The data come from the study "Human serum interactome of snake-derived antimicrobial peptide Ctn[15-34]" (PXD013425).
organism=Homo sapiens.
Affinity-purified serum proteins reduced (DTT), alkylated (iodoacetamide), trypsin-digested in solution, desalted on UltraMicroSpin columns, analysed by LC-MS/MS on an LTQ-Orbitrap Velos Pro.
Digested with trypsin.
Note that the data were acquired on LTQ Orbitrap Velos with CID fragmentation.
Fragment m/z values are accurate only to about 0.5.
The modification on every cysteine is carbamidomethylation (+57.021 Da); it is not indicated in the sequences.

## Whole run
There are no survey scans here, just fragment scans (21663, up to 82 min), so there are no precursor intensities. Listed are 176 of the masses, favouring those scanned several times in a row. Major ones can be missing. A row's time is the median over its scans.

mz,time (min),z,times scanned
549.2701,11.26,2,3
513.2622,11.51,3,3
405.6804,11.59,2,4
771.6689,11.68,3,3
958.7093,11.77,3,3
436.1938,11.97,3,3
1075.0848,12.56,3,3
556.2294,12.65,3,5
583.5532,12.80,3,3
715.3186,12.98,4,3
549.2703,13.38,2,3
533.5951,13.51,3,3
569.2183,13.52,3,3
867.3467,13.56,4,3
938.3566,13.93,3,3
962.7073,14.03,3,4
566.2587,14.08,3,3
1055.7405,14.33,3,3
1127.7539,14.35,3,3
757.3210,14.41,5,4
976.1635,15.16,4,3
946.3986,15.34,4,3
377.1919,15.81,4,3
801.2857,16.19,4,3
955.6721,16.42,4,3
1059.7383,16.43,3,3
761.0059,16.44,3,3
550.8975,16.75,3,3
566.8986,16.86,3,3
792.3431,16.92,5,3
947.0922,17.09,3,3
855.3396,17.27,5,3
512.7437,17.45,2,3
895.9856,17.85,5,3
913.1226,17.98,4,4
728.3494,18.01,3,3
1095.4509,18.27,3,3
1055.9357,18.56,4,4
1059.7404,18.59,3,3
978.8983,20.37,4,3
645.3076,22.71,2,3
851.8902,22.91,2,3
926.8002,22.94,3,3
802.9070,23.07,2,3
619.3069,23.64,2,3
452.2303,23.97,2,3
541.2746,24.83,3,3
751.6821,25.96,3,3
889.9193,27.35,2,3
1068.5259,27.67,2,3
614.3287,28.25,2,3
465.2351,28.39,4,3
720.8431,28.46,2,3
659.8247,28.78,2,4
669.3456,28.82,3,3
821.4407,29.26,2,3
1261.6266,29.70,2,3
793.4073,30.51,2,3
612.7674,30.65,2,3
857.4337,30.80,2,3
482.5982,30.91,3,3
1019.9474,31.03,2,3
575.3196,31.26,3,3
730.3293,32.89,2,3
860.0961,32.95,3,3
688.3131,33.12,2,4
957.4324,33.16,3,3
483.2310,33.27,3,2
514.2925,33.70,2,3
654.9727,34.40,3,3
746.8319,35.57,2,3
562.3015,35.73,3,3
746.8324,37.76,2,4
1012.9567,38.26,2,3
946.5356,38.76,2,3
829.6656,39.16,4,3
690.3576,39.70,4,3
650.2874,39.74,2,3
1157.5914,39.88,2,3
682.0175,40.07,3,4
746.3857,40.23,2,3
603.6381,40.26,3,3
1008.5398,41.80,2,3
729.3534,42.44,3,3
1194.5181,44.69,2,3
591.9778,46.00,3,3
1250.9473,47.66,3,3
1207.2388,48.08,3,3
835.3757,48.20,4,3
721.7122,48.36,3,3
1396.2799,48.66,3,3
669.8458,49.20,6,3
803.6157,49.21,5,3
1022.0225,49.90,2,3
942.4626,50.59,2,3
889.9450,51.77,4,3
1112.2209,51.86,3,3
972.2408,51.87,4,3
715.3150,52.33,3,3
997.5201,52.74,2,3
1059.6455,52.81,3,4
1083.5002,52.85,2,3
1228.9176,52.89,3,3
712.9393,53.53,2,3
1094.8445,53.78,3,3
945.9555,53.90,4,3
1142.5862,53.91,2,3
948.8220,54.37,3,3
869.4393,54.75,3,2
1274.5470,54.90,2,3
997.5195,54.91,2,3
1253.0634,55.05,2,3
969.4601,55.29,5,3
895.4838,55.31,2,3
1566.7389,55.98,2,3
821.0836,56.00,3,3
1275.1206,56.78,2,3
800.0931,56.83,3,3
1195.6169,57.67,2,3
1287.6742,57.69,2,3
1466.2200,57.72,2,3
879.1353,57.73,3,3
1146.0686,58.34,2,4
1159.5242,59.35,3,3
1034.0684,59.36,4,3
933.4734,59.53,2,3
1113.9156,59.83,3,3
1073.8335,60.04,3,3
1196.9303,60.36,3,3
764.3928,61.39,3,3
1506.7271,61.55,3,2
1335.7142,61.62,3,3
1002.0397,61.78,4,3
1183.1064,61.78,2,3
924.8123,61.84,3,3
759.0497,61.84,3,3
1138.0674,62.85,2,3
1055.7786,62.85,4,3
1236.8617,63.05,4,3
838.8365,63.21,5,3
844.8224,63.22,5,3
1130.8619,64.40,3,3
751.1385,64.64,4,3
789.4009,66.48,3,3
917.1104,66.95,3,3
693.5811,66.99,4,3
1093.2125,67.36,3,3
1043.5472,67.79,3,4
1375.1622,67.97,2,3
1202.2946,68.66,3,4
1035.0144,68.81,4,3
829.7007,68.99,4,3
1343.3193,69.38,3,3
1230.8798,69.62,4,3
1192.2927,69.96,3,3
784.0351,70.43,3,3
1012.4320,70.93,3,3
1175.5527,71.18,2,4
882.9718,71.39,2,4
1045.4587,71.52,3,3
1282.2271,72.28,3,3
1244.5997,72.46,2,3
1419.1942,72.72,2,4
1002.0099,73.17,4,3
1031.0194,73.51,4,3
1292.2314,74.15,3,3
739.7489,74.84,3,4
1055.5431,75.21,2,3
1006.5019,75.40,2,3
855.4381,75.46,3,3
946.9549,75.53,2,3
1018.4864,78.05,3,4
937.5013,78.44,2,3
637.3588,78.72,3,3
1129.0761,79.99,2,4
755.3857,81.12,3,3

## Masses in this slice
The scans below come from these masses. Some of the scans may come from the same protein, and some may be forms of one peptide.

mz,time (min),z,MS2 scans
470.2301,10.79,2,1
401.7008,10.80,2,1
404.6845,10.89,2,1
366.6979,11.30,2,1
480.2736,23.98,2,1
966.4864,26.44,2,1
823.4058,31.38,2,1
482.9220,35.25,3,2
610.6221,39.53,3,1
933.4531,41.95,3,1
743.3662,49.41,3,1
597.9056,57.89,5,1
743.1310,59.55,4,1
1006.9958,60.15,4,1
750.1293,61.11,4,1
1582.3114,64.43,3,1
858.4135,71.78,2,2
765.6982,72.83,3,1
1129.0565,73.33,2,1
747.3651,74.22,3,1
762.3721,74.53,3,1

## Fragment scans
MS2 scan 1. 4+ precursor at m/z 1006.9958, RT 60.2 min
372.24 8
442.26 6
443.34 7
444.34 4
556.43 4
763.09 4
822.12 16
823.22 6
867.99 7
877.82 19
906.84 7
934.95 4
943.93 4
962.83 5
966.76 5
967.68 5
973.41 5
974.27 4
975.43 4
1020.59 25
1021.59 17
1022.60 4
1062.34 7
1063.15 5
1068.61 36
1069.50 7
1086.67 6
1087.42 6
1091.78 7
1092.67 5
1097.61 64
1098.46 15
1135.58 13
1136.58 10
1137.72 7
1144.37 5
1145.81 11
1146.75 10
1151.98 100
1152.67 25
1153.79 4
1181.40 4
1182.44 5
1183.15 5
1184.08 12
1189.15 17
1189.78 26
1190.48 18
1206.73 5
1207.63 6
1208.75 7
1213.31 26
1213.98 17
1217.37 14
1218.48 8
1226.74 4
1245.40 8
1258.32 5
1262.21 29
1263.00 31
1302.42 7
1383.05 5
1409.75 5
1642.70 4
Peak identities: y8 (1020.59) | y9 (1135.58) | y10 (1206.73) | y14 (1642.70) | y14²⁺ (822.12) | y28³⁺ (1068.61) | y29³⁺ (1097.61) | y32³⁺ (1213.31) | y33³⁺ (1262.21) | b11 (1208.75) | b3-NH3 (372.24) | b4-H2O (442.26) | b11-H2O (1190.48) | b31³⁺ or y30³⁺ (1151.98) | y8 isotope (1021.59) | y9 isotope (1136.58)
Hits:
1) QLFALYSGNDVTDISDDRFPKPPEIAN[Deamidated]GYVEHLFR (about even)
Protein: Haptoglobin-related protein (HPR, P00739), if the peptide is right

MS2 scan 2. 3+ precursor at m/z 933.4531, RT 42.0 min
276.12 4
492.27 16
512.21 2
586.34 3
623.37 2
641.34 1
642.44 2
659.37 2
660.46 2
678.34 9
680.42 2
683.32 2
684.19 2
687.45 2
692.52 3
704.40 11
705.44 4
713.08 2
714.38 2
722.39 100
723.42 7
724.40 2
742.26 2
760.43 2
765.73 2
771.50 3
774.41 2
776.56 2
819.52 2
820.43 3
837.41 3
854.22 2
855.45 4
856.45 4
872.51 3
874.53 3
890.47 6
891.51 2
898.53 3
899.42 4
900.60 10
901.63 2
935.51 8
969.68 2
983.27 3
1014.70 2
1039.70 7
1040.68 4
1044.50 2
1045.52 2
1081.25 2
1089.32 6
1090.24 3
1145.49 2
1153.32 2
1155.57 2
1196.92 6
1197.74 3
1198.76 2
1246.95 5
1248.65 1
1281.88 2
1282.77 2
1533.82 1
Peak identities: none made
Hits: unassigned

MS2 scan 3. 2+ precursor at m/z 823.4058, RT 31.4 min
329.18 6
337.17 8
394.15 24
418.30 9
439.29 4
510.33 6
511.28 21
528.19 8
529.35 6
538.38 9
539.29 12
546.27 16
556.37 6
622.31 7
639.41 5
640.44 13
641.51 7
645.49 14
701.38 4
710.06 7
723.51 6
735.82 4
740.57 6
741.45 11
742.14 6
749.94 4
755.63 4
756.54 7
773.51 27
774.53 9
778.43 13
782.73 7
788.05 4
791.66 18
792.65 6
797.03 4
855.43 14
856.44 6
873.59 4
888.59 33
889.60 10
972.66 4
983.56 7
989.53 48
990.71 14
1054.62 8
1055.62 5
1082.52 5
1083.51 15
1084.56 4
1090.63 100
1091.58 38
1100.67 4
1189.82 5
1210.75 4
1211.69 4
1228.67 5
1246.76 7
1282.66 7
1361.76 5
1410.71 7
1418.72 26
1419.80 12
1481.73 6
Peak identities: y4 (418.30) | y5 (546.27) | y6 (645.49) | y7 (773.51) | y8 (888.59) | y9 (989.53) | y10 (1090.63) | y11 (1189.82) | y12 (1246.76) | y13 (1361.76) | y14 (1418.72) | y14²⁺ (710.06) | b6 (556.37) | b9 (873.59) | b11 (1100.67) | y3-H2O (329.18) | y7-NH3 (756.54) | b5-H2O (439.29) | b6-H2O (538.38) | b6-NH3 (539.29) | b7-H2O (639.41) | b7-NH3 (640.44) | b8-H2O (740.57) | b8-NH3 (741.45) | b9-H2O (855.43) | b10-H2O (983.56) | b11-H2O (1082.52) | b11-NH3 (1083.51) | b12-H2O (1210.75) | b13-NH3 (1282.66) | b14-H2O (1410.71) | b15-H2O (1481.73) | b7-NH3 isotope (641.51) | y7 isotope (774.53) | y8 isotope (889.60) | y9 isotope (990.71) | b11-NH3 isotope (1084.56) | y10 isotope (1091.58) | y14 isotope (1419.80)
Hits:
1) QVGS[Formyl]GVTTDQVQAEAK (highly likely)
Protein: Immunoglobulin heavy constant mu (IGHM, P01871) (or a close relative)

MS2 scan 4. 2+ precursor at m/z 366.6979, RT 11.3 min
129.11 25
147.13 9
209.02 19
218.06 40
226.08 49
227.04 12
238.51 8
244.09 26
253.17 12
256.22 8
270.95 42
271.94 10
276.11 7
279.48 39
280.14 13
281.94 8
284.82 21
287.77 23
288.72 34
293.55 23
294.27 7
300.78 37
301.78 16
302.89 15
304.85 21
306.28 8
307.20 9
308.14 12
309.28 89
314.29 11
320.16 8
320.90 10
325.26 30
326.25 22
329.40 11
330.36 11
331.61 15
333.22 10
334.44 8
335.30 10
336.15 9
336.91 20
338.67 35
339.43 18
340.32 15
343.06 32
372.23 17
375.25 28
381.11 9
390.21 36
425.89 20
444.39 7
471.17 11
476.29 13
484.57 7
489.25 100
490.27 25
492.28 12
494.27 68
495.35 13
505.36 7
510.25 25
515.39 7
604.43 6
Peak identities: y1 (147.13) | y2 (218.06) | y5 (489.25) | y6 (604.43) | b2 (244.09) | b4 (444.39) | b5 (515.39) | y1-H2O (129.11) | b2-H2O (226.08) | y5 isotope (490.27)
Hits:
1) KDEAAAK (less likely)
Protein: Solute carrier family 2, facilitated glucose transporter member 5 (SLC2A5, P22732), if the peptide is right

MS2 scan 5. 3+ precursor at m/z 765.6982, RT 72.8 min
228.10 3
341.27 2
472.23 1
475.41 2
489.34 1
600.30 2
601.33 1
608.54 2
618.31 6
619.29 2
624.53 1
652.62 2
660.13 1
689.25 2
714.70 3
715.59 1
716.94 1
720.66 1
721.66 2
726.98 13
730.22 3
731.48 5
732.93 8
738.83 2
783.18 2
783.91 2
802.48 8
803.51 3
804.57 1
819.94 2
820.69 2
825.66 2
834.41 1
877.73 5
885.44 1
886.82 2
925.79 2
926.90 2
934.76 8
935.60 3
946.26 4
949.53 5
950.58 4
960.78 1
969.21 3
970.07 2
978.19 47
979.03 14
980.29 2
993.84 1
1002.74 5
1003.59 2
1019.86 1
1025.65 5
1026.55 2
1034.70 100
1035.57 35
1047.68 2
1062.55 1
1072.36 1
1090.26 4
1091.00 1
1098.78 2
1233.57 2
Peak identities: y5 (618.31) | y6 (731.48) | y7 (802.48) | y8 (949.53) | y8²⁺ (475.41) | y9 (1062.55) | y13²⁺ (819.94) | y16²⁺ (978.19) | y17²⁺ (1034.70) | y18²⁺ (1098.78) | b2 (228.10) | b10 (1233.57) | y17-H2O²⁺ (1025.65) | y5 isotope (619.29) | y7 isotope (803.51) | y8 isotope (950.58)
Hits:
1) VQLSNDFDEYIM[Oxidation]AIEQTIK with a sodium ion in place of a proton (+21.982 Da) (unlocalised) (highly likely)
Protein: Complement C3 (C3, P01024)

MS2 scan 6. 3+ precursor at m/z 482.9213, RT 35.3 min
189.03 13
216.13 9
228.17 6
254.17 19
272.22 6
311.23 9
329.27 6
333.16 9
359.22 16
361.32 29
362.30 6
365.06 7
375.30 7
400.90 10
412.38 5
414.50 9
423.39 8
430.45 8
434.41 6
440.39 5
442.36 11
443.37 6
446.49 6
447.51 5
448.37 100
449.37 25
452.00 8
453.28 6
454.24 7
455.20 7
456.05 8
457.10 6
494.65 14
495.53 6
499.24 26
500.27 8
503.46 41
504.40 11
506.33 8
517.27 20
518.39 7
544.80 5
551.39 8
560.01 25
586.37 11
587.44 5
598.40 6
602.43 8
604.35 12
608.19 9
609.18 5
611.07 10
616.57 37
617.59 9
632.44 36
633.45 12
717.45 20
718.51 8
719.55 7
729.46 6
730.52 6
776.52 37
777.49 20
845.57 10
Peak identities: y2 (272.22) | y3 (359.22) | y4 (506.33) | y7 (717.45) | y8 (845.57) | y8²⁺ (423.39) | y9²⁺ (503.46) | y10²⁺ (560.01) | y11²⁺ (616.57) | b2 (216.13) | b3 (329.27) | b4 (442.36) | b5 (602.43) | b10²⁺ (544.80) | b3-H2O (311.23) | y7 isotope (718.51)
Hits:
1) SKLICQAT[Dehydrated]GFSPR (highly likely)
Protein: Immunoglobulin heavy constant mu (IGHM, P01871) (or a close relative)

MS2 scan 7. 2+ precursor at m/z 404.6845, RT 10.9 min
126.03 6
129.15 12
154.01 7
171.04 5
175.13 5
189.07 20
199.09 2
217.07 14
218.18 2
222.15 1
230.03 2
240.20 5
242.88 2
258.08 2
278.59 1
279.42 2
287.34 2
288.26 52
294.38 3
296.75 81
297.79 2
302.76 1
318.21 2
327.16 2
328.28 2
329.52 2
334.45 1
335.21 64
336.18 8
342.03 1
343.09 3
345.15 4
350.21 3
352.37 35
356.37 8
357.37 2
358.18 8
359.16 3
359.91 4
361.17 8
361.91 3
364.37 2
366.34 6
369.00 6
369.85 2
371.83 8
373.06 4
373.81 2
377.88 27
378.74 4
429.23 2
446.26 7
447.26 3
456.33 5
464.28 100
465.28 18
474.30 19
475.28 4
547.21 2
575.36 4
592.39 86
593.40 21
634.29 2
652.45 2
Peak identities: y2 (288.26) | y4 (474.30) | y6²⁺ (361.17) | b3 (335.21) | b4 (464.28) | y4-H2O (456.33) | y6-H2O²⁺ (352.37) | b4-H2O (446.26) | b4 isotope (465.28) | y4 isotope (475.28)
Hits:
1) SSCEGIR (almost certain)
Protein: 1-phosphatidylinositol 4,5-bisphosphate phosphodiesterase epsilon-1 (PLCE1, Q9P212)

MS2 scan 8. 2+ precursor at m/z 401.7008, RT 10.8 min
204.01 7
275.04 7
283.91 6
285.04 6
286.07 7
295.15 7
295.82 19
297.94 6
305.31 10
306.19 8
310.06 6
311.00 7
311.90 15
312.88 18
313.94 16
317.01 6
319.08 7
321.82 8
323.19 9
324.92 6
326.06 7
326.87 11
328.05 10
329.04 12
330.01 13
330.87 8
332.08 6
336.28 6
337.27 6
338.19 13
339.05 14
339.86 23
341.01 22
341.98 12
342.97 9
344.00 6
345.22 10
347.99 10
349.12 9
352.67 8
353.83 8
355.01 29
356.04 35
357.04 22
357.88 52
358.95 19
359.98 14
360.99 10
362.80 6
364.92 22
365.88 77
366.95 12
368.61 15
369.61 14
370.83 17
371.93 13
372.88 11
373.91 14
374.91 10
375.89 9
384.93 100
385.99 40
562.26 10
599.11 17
Peak identities: none made
Hits: unknown

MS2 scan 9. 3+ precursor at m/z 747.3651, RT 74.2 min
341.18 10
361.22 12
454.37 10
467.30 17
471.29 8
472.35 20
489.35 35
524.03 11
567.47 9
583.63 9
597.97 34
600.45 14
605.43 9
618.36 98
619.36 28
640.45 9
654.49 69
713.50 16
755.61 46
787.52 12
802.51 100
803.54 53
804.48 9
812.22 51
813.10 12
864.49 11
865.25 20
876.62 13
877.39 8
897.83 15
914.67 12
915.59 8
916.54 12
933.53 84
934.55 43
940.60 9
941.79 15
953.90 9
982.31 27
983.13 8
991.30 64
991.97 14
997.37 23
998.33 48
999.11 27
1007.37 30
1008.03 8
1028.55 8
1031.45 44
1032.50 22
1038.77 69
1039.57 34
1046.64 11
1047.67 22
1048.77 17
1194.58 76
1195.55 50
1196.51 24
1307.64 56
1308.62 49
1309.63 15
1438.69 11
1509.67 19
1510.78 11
Compared with scan 5, the neutral mass is about 55.00 Da lighter. Recurring here: that scan's y5 and y7. Shifted by that mass, divided by the ion's charge: scan 5's y17²⁺ to 1007.37.
Peak identities: y3 (361.22) | y4 (489.35) | y5 (618.36) | y7 (802.51) | y8 (933.53) | y8²⁺ (467.30) | y9 (1046.64) | y9²⁺ (524.03) | y10²⁺ (605.43) | y17²⁺ (1007.37) | b3 (341.18) | b6 (640.45) | b7 (787.52) | b9 (1031.45) | b10 (1194.58) | b10²⁺ (597.97) | b11 (1307.64) | b11²⁺ (654.49) | b12 (1438.69) | b13 (1509.67) | b13²⁺ (755.61) | b14²⁺ (812.22) | b15²⁺ (876.62) | b16²⁺ (940.60) | b17²⁺ (991.30) | b18²⁺ (1047.67) | y4-H2O (471.29) | y4-NH3 (472.35) | y5-H2O (600.45) | y6-H2O (713.50) | y8-NH3 (916.54) | y9-H2O (1028.55) | b18-H2O²⁺ (1038.77) | y5 isotope (619.36) | y7 isotope (803.54) | y8 isotope (934.55) | b9 isotope (1032.50) | b10 isotope (1195.55) | b11 isotope (1308.62) | b13 isotope (1510.78)
Hits:
1) VQLSN[Ammonia-loss]DFDEYIMAIEQTIK (about even)
2) VQ[Ammonia-loss]LSNDFDEYIMAIEQTIK (less likely)
Positional isomers that this scan does not fully resolve.
Protein: Complement C3 (C3, P01024), if the peptide is right

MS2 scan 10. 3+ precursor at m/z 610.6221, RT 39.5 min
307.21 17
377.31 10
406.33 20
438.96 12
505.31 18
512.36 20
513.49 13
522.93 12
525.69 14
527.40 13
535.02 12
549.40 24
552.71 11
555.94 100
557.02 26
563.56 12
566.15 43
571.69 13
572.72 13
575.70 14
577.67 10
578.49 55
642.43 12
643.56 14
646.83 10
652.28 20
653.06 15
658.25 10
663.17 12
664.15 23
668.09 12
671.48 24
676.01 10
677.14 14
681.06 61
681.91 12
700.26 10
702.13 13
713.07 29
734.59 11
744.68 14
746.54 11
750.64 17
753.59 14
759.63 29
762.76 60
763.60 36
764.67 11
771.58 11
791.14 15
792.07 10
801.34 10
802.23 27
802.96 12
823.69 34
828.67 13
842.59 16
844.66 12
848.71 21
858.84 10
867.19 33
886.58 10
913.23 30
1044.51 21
Peak identities: y2 (307.21) | y3 (406.33) | y4 (505.31) | y5 (642.43) | y6 (771.58) | y7 (886.58) | y9 (1044.51) | y9²⁺ (522.93) | y11²⁺ (652.28) | y12²⁺ (702.13) | y13²⁺ (759.63) | y14²⁺ (823.69) | y15²⁺ (867.19) | y15³⁺ (578.49) | b5 (527.40) | b6 (658.25) | b13²⁺ (713.07) | b14²⁺ (762.76) | b15²⁺ (842.59)
Hits:
1) PSKDVMQGTDEHVVCK (almost certain)
Protein: Immunoglobulin heavy constant mu (IGHM, P01871)

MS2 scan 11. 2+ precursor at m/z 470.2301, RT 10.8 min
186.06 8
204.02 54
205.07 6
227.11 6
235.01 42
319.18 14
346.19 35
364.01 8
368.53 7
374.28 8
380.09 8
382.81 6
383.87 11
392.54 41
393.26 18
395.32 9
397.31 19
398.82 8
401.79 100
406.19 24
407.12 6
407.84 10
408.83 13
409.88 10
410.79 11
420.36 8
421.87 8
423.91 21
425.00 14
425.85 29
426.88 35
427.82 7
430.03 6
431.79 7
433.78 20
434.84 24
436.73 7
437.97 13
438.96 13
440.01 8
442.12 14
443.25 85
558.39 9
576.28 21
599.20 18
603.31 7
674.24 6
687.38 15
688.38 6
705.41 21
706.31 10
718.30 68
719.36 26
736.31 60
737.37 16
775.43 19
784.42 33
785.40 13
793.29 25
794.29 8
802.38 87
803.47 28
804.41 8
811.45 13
Peak identities: y2 (204.02) | y3 (319.18) | y5 (576.28) | y6 (705.41) | y7 (802.38) | y7²⁺ (401.79) | b2 (235.01) | b3 (364.01) | b6 (736.31) | b7 (793.29) | y2-H2O (186.06) | b3-H2O (346.19) | b5-H2O (603.31) | b6-H2O (718.30) | y6 isotope (706.31) | b6-H2O isotope (719.36) | b6 isotope (737.37) | b7 isotope (794.29) | y7 isotope (803.47)
Hits:
1) HPEKEDGK (almost certain)
Protein: Complement C3 (C3, P01024)

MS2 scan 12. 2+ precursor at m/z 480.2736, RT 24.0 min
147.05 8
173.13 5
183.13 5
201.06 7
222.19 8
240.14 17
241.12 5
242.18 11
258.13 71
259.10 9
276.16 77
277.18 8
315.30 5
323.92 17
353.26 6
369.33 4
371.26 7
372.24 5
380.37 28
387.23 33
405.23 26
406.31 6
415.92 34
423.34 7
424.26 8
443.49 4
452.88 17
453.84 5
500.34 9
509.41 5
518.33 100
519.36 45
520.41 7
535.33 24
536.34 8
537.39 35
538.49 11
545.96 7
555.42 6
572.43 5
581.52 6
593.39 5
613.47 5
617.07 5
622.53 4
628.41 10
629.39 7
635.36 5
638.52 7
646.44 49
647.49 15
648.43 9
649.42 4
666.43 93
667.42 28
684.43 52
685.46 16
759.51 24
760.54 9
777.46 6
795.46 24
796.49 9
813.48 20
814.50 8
Peak identities: y1 (147.05) | y2 (276.16) | y3 (405.23) | y4 (518.33) | y5 (646.44) | y5²⁺ (323.92) | y6 (759.51) | y6²⁺ (380.37) | y7²⁺ (415.92) | b2 (201.06) | b5 (555.42) | b6 (684.43) | b7 (813.48) | y3-H2O (387.23) | y4-H2O (500.34) | y5-H2O (628.41) | b2-H2O (183.13) | b4-H2O (424.26) | b5-H2O (537.39) | b6-H2O (666.43) | b7-H2O (795.46) | a2 (173.13) | y3 isotope (406.31) | y4 isotope (519.36) | b5-H2O isotope (538.49) | y5 isotope (647.49) | b6 isotope (685.46) | y6 isotope (760.54) | b7 isotope (814.50)
Hits:
1) EALKLEEK (almost certain)
Protein: Complement C3 (C3, P01024)

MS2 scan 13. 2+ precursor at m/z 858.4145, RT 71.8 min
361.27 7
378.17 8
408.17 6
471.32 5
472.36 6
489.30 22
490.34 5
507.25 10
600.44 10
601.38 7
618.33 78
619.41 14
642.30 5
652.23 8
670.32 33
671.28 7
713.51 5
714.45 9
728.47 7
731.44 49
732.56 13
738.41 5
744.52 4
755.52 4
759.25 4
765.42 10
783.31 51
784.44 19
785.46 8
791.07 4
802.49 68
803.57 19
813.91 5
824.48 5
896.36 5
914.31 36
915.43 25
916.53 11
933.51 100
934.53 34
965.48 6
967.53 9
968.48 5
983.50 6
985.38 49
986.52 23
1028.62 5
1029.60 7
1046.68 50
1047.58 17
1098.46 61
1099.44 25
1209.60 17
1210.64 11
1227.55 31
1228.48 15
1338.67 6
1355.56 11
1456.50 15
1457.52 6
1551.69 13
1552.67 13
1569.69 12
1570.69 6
Compared with scan 5, this peptide measures about 579.26 Da lighter. Shared peaks include scan 5's y5, y6 and y7.
Peak identities: y3 (361.27) | y4 (489.30) | y5 (618.33) | y6 (731.44) | y7 (802.49) | y8 (933.51) | y9 (1046.68) | y10 (1209.60) | y11 (1338.67) | b3 (378.17) | b4 (507.25) | b5 (670.32) | b6 (783.31) | b7 (914.31) | b8 (985.38) | b9 (1098.46) | b10 (1227.55) | b11 (1355.56) | b12 (1456.50) | b13 (1569.69) | y4-H2O (471.32) | y4-NH3 (472.36) | y6-H2O (713.51) | y6-NH3 (714.45) | y9-H2O (1028.62) | y9-NH3 (1029.60) | b5-H2O (652.23) | b6-H2O (765.42) | b7-H2O (896.36) | b8-H2O (967.53) | b13-H2O (1551.69) | a5 (642.30) | y4 isotope (490.34) | y5 isotope (619.41) | b5 isotope (671.28) | y6 isotope (732.56) | y7 isotope (803.57) | b7 isotope (915.43) | y8 isotope (934.53) | b8-H2O isotope (968.48) | b8 isotope (986.52) | y9 isotope (1047.58) | b9 isotope (1099.44) | y10 isotope (1210.64) | b10 isotope (1228.48) | b12 isotope (1457.52) | b13 isotope (1570.69)
Hits:
1) DFDEYIMAIEQTIK (almost certain)
Protein: Complement C3 (C3, P01024)

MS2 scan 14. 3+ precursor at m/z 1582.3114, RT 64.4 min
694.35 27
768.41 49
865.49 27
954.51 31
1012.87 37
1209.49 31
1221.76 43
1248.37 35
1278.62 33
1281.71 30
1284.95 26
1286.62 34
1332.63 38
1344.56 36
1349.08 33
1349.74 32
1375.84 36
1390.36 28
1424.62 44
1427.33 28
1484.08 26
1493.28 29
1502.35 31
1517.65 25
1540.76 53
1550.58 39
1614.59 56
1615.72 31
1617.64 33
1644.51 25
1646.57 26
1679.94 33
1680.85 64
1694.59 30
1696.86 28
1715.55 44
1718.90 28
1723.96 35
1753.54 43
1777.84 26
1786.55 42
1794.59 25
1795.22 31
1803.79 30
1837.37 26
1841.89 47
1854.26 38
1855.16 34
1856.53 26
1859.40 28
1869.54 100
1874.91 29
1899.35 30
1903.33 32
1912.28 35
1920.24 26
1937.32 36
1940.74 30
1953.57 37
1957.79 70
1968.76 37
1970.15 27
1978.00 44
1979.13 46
Peak identities: y29²⁺ (1718.90) | b6 (768.41) | b7 (954.51) | b11 (1424.62) | b14 (1841.89) | b26²⁺ (1644.51) | b27²⁺ (1679.94) | b28²⁺ (1753.54) | b29²⁺ (1803.79) | b30-H2O²⁺ (1859.40) | b20-H2O²⁺ or b20-NH3²⁺ (1284.95)
Hits:
1) DTWVEHWPEEDECQDEEN[Deamidated]QKQCQDLGAFTESMVVFGCPN (less likely)
2) DTWVEHWPEEDECQ[Deamidated]DEENQKQCQDLGAFTESMVVFGCPN (less likely)
3) DTWVEHWPEEDECQDEENQ[Deamidated]KQCQDLGAFTESMVVFGCPN (less likely)
4) DTWVEHWPEEDECQDEENQKQCQ[Deamidated]DLGAFTESMVVFGCPN (less likely)
Positional isomers that this scan does not fully resolve.
Protein: Complement C3 (C3, P01024), if the peptide is right

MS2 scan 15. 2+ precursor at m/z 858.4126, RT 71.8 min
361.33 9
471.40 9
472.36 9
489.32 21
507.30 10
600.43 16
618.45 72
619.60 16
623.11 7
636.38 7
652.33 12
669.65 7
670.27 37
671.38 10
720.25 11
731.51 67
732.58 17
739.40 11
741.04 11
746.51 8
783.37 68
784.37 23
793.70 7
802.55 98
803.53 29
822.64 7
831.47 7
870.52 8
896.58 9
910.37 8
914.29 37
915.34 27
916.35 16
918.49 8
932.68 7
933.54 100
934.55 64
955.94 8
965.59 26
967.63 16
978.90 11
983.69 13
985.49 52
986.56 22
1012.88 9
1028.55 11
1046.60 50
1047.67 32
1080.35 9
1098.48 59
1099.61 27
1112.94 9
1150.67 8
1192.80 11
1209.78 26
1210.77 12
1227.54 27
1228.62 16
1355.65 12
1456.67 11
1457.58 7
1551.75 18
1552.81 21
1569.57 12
The same precursor as scan 13 and at about the same time. Shared peaks include scan 13's y3, y4, y5, y6, y7, y8, y9 and y10.
Peak identities: y3 (361.33) | y4 (489.32) | y5 (618.45) | y6 (731.51) | y7 (802.55) | y8 (933.54) | y9 (1046.60) | y10 (1209.78) | b4 (507.30) | b5 (670.27) | b6 (783.37) | b7 (914.29) | b8 (985.49) | b9 (1098.48) | b10 (1227.54) | b11 (1355.65) | b12 (1456.67) | y4-H2O (471.40) | y5-H2O (600.43) | b5-H2O (652.33) | b13-H2O (1551.75) | b13-NH3 (1552.81) | y5 isotope (619.60) | b5 isotope (671.38) | y6 isotope (732.58) | b6 isotope (784.37) | y7 isotope (803.53) | b7 isotope (915.34) | y8 isotope (934.55) | b8 isotope (986.56) | y9 isotope (1047.67) | b9 isotope (1099.61) | y10 isotope (1210.77) | b10 isotope (1228.62) | b12 isotope (1457.58)
Hits:
1) DFDEYIMAIEQTIK (almost certain)
Protein: Complement C3 (C3, P01024)

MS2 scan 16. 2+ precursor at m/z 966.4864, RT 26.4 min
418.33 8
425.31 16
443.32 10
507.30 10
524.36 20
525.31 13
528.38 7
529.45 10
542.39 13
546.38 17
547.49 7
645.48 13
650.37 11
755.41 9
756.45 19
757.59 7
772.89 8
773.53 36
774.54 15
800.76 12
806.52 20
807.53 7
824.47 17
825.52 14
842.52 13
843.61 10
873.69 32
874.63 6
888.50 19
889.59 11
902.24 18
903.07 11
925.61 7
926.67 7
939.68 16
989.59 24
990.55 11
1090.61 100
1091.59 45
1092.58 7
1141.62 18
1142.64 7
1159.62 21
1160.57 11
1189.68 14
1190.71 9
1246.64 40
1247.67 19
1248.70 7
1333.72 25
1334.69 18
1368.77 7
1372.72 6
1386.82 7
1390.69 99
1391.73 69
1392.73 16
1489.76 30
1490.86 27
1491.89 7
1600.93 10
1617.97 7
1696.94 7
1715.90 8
Against scan 3, this peptide measures about 286.16 Da heavier. Recurring here: scan 3's y5, y6, y7, y8, y9, y10, y11 and y12. Moved by the same mass: that scan's b6 to 842.52 (b9 here), b9 to 1159.62 (b12 here), b11 to 1386.82 (b14 here).
Peak identities: y4 (418.33) | y5 (546.38) | y6 (645.48) | y7 (773.53) | y8 (888.50) | y9 (989.59) | y10 (1090.61) | y11 (1189.68) | y12 (1246.64) | y13 (1333.72) | y14 (1390.69) | y15 (1489.76) | y16 (1617.97) | y17²⁺ (873.69) | y18²⁺ (902.24) | b4 (443.32) | b5 (542.39) | b9 (842.52) | b12 (1159.62) | b14 (1386.82) | y5-H2O (528.38) | y7-H2O (755.41) | y7-NH3 (756.45) | y14-H2O (1372.72) | y16-NH3 (1600.93) | b4-H2O (425.31) | b5-H2O (524.36) | b9-H2O (824.47) | b10-H2O (925.61) | b12-H2O (1141.62) | b14-H2O (1368.77) | b17-H2O (1696.94) | y5 isotope (547.49) | y7-NH3 isotope (757.59) | y7 isotope (774.54) | y8 isotope (889.59) | y9 isotope (990.55) | y10 isotope (1091.59) | b12 isotope (1160.57) | y11 isotope (1190.71) | y12 isotope (1247.67) | y13 isotope (1334.69) | y14 isotope (1391.73) | y15 isotope (1490.86)
Hits:
1) EGKQVGSGVTTDQVQAEAK (almost certain)
Protein: Immunoglobulin heavy constant mu (IGHM, P01871) (or a close relative)

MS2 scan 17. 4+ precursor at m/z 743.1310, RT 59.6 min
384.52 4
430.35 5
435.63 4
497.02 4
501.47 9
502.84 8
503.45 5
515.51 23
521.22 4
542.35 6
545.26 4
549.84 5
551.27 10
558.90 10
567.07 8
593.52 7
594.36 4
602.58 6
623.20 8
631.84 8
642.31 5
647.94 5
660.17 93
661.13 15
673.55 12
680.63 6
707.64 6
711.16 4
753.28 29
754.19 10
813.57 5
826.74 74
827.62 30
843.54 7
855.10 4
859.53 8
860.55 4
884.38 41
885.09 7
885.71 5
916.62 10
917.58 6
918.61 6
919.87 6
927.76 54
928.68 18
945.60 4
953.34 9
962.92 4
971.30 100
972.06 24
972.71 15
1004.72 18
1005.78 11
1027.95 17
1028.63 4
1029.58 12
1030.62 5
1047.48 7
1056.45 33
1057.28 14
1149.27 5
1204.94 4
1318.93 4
Peak identities: y5 (593.52) | y6 (680.63) | y9 (1004.72) | y10²⁺ (567.07) | y11²⁺ (631.84) | y13²⁺ (753.28) | y15²⁺ (884.38) | y16²⁺ (927.76) | y17²⁺ (971.30) | y18²⁺ (1027.95) | y19²⁺ (1056.45) | y20²⁺ (1149.27) | b4 (542.35) | b5 (673.55) | b6 (859.53) | b7 (916.62) | b8 (1029.58) | b8²⁺ (515.51) | b9²⁺ (558.90) | b10²⁺ (602.58) | b14²⁺ (855.10) | y12²⁺ or b11²⁺ (660.17) | y14²⁺ or b13²⁺ (826.74) | b6 isotope (860.55) | b7 isotope (917.58) | y9 isotope (1005.78) | b8 isotope (1030.62)
Hits:
1) KHYLMWGLSSDFWGEKPNLSYIIGK (almost certain)
Protein: Complement C3 (C3, P01024)

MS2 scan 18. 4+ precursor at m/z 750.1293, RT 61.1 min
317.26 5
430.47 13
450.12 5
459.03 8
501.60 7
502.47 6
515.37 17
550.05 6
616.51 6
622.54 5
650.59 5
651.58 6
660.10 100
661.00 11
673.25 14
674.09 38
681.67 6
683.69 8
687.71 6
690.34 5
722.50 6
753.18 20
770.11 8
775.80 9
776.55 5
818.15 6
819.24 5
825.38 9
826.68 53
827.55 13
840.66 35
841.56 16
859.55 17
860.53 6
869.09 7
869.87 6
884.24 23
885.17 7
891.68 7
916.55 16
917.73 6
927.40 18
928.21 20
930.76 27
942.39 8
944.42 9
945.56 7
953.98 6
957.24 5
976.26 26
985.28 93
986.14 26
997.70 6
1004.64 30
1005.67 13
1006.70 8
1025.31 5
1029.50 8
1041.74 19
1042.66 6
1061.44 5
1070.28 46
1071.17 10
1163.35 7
Against scan 17, this peptide measures about 27.99 Da heavier. The peaks in common include that scan's b6, b7, b8, b8²⁺, y9, y13²⁺, y15²⁺ and y16²⁺. Shifted by that mass, divided by the ion's charge: scan 17's b10²⁺ to 616.51, b14²⁺ to 869.09, y17²⁺ to 985.28, y18²⁺ to 1041.74, y19²⁺ to 1070.28.
Peak identities: y3 (317.26) | y9 (1004.64) | y12²⁺ (660.10) | y13²⁺ (753.18) | y14²⁺ (826.68) | y15²⁺ (884.24) | y16²⁺ (927.40) | y17²⁺ (985.28) | y18²⁺ (1041.74) | y19²⁺ (1070.28) | y20²⁺ (1163.35) | b6 (859.55) | b7 (916.55) | b7²⁺ (459.03) | b8 (1029.50) | b8²⁺ (515.37) | b10²⁺ (616.51) | b11²⁺ (674.09) | b13²⁺ (840.66) | b14²⁺ (869.09) | b16²⁺ (997.70) | y17-H2O²⁺ (976.26) | y4 or b6²⁺ (430.47) | b6 isotope (860.53) | b7 isotope (917.73) | y9 isotope (1005.67)
Hits:
1) KHYLMWGLS[Formyl]SDFWGEKPNLSYIIGK (more likely than not)
2) KHYLMWGLSS[Formyl]DFWGEKPNLSYIIGK (less likely)
Positional isomers that this scan does not fully resolve.
Protein: Complement C3 (C3, P01024)

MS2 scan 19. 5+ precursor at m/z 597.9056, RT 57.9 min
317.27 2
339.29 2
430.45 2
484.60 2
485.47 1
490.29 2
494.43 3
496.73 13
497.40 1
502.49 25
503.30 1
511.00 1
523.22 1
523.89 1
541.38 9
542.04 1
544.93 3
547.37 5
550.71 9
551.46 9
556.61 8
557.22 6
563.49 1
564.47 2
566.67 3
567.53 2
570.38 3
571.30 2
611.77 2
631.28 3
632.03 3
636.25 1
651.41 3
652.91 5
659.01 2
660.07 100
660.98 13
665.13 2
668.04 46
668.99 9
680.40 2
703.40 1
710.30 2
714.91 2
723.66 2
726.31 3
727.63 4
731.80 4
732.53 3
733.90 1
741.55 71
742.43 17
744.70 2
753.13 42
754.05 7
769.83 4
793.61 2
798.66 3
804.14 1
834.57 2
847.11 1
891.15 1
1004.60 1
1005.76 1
Peak identities: y4 (430.45) | y12²⁺ (660.07) | y13²⁺ (753.13) | y13³⁺ (502.49) | b11²⁺ (668.04) | b12²⁺ (741.55) | b13-H2O³⁺ (550.71)
Hits:
1) KHYLM[Oxidation]WGLSSDFWGEKPNLSYIIGK (almost certain)
Protein: Complement C3 (C3, P01024)

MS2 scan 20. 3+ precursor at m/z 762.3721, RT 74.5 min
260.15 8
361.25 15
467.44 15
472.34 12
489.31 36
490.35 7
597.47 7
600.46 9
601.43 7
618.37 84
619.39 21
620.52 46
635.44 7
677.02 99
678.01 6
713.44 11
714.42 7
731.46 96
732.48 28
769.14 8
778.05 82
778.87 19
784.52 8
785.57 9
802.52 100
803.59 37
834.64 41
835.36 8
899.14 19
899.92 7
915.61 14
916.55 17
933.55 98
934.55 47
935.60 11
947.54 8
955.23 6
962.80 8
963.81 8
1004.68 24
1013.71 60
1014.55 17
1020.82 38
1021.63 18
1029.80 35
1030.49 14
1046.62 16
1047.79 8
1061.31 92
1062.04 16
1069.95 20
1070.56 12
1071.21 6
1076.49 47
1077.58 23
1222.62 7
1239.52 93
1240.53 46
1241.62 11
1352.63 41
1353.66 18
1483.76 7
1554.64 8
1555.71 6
Compared with scan 13, the neutral mass is about 569.28 Da heavier. Recurring here: scan 13's y3, y4, y5, y6, y7, y8 and y9. Shifted by that mass: that scan's b3 to 947.54 (b8 here), b4 to 1076.49 (b9 here), b5 to 1239.52 (b10 here), b6 to 1352.63 (b11 here), b7 to 1483.76 (b12 here).
Peak identities: y2 (260.15) | y3 (361.25) | y4 (489.31) | y5 (618.37) | y6 (731.46) | y7 (802.52) | y8 (933.55) | y8²⁺ (467.44) | y9 (1046.62) | y15²⁺ (915.61) | y17²⁺ (1029.80) | b8 (947.54) | b9 (1076.49) | b10 (1239.52) | b10²⁺ (620.52) | b11 (1352.63) | b11²⁺ (677.02) | b12 (1483.76) | b13 (1554.64) | b13²⁺ (778.05) | b14²⁺ (834.64) | b15²⁺ (899.14) | b17²⁺ (1013.71) | b18²⁺ (1069.95) | y4-NH3 (472.34) | y5-H2O (600.46) | y6-H2O (713.44) | y7-H2O (784.52) | y7-NH3 (785.57) | y8-NH3 (916.55) | b13-H2O²⁺ (769.14) | b17-H2O²⁺ (1004.68) | b18-H2O²⁺ (1061.31) | y4 isotope (490.35) | y5 isotope (619.39) | y6 isotope (732.48) | y7 isotope (803.59) | y8 isotope (934.55) | y9 isotope (1047.79) | b9 isotope (1077.58) | b10 isotope (1240.53) | b11 isotope (1353.66) | b13 isotope (1555.71)
Hits:
1) VQLS[Formyl]NDFDEYIMAIEQTIK (about even)
2) [Formyl]-VQLSNDFDEYIMAIEQTIK (less likely)
Positional isomers that this scan does not fully resolve.
Protein: Complement C3 (C3, P01024), if the peptide is right

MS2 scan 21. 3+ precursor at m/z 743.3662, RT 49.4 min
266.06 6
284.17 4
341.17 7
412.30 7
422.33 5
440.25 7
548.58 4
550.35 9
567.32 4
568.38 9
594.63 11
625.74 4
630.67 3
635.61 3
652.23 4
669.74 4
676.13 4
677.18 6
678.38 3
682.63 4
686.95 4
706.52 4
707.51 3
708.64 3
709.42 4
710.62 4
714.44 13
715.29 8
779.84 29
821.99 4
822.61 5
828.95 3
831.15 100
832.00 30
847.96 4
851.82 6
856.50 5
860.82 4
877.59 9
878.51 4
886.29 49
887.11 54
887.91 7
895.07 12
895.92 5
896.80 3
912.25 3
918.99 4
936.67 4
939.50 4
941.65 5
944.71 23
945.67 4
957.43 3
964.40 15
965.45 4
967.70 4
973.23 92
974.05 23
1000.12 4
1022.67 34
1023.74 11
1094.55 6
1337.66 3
Peak identities: y6 (709.42) | y7 (856.50) | y8 (957.43) | y9 (1094.55) | y11 (1337.66) | y14²⁺ (831.15) | y15²⁺ (895.07) | y16²⁺ (944.71) | y17²⁺ (973.23) | y18²⁺ (1022.67) | y19³⁺ (714.44) | b3 (284.17) | b4 (341.17) | b5 (440.25) | b6 (568.38) | b13²⁺ (686.95) | y8-H2O (939.50) | b5-H2O (422.33) | b6-H2O (550.35) | y17-H2O²⁺ or y17-NH3²⁺ (964.40)
Hits:
1) SPVGVQPILNEHTFCVGMS[Formyl]K (highly likely)
Protein: Haptoglobin-related protein (HPR, P00739)

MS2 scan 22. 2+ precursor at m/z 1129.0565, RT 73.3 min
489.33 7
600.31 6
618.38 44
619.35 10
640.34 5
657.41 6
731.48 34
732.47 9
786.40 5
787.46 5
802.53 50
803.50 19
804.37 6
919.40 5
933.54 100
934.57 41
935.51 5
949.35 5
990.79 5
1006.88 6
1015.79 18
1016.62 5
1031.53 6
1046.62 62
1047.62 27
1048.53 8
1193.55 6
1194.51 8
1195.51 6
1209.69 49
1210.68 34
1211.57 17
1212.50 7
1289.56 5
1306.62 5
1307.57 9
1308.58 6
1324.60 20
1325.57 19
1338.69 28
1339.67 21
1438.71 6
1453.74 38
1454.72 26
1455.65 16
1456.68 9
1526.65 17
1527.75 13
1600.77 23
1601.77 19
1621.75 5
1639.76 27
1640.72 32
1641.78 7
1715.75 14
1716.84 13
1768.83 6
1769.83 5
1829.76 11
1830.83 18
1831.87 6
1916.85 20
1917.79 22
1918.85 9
Against scan 13, the neutral mass is about 541.28 Da heavier. Recurring here: that scan's y4, y5, y6, y7, y8, y9, y10 and y11. Moved by the same mass: scan 13's b3 to 919.40 (b8 here), b5 to 1211.57 (b10 here), b6 to 1324.60 (b11 here), b8 to 1526.65 (b13 here), b9 to 1639.76 (b14 here).
Peak identities: y4 (489.33) | y5 (618.38) | y6 (731.48) | y7 (802.53) | y8 (933.54) | y9 (1046.62) | y10 (1209.69) | y11 (1338.69) | y12 (1453.74) | y13 (1600.77) | y14 (1715.75) | y15 (1829.76) | y16 (1916.85) | y17²⁺ (1015.79) | b6 (657.41) | b7 (804.37) | b8 (919.40) | b10 (1211.57) | b11 (1324.60) | b13 (1526.65) | b14 (1639.76) | b15 (1768.83) | y5-H2O (600.31) | b6-NH3 (640.34) | b7-H2O (786.40) | b9-NH3 (1031.53) | b10-H2O (1193.55) | b10-NH3 (1194.51) | b11-H2O (1306.62) | b11-NH3 (1307.57) | b12-NH3 (1438.71) | b14-H2O (1621.75) | y5 isotope (619.35) | y6 isotope (732.47) | y7 isotope (803.50) | y8 isotope (934.57) | y9 isotope (1047.62) | b10-NH3 isotope (1195.51) | y10 isotope (1210.68) | b10 isotope (1212.50) | b11-NH3 isotope (1308.58) | b11 isotope (1325.57) | y11 isotope (1339.67) | y12 isotope (1454.72) | b13 isotope (1527.75) | y13 isotope (1601.77) | b14 isotope (1640.72) | y14 isotope (1716.84) | b15 isotope (1769.83) | y16 isotope (1917.79)
Hits:
1) VQLSNDFDEYIMAIEQTIK (almost certain)
Protein: Complement C3 (C3, P01024)

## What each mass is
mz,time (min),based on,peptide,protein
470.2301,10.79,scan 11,HPEKEDGK,C3
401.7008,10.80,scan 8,unlabelled,-
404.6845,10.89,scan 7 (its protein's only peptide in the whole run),SSCEGIR,PLCE1 (rests on one peptide)
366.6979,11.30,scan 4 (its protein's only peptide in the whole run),KDEAAAK (only a guess),"SLC2A5, if the peptide is right (rests on one peptide)"
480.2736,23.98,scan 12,EALKLEEK,C3
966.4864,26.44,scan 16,EGKQVGSGVTTDQVQAEAK,IGHM (or a close relative)
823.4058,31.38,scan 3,QVGS[Formyl]GVTTDQVQAEAK,IGHM (or a close relative)
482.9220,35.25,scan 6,SKLICQAT[Dehydrated]GFSPR,IGHM (or a close relative)
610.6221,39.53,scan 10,PSKDVMQGTDEHVVCK,IGHM
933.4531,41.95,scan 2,unlabelled,-
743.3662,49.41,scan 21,SPVGVQPILNEHTFCVGMS[Formyl]K,HPR
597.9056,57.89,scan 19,KHYLM[Oxidation]WGLSSDFWGEKPNLSYIIGK,C3
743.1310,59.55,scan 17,KHYLMWGLSSDFWGEKPNLSYIIGK,C3
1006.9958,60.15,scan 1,QLFALYSGNDVTDISDDRFPKPPEIAN[Deamidated]GYVEHLFR (only a guess),"HPR, if the peptide is right"
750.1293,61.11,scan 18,KHYLMWGLS[Formyl]SDFWGEKPNLSYIIGK (site uncertain),C3
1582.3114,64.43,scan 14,DTWVEHWPEEDECQDEEN[Deamidated]QKQCQDLGAFTESMVVFGCPN (only a guess),"C3, if the peptide is right"
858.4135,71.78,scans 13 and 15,DFDEYIMAIEQTIK,C3
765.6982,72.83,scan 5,"VQLSNDFDEYIM[Oxidation]AIEQTIK, carrying a sodium ion in place of a proton (+21.982 Da) at an undetermined site",C3
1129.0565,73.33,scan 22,VQLSNDFDEYIMAIEQTIK,C3
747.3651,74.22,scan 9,VQLSN[Ammonia-loss]DFDEYIMAIEQTIK (uncertain),"C3, if the peptide is right"
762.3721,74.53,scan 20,VQLS[Formyl]NDFDEYIMAIEQTIK (uncertain),"C3, if the peptide is right"

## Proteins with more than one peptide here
- Scans 3, 6, 10 and 16: 4 peptides of Immunoglobulin heavy constant mu (IGHM, P01871). These scans cover residues 74-89, 130-142 and 151-169 of its 474 residues. 3 of the peptides could also come from a close relative.
- Scans 5, 11, 12, 13, 15, 17, 18, 19 and 22: 5 peptides of Complement C3 (C3, P01024). These scans cover residues 1494-1501, 1552-1570 and 1592-1624 of its 1663 residues. Scans 9, 14 and 20 may belong here too.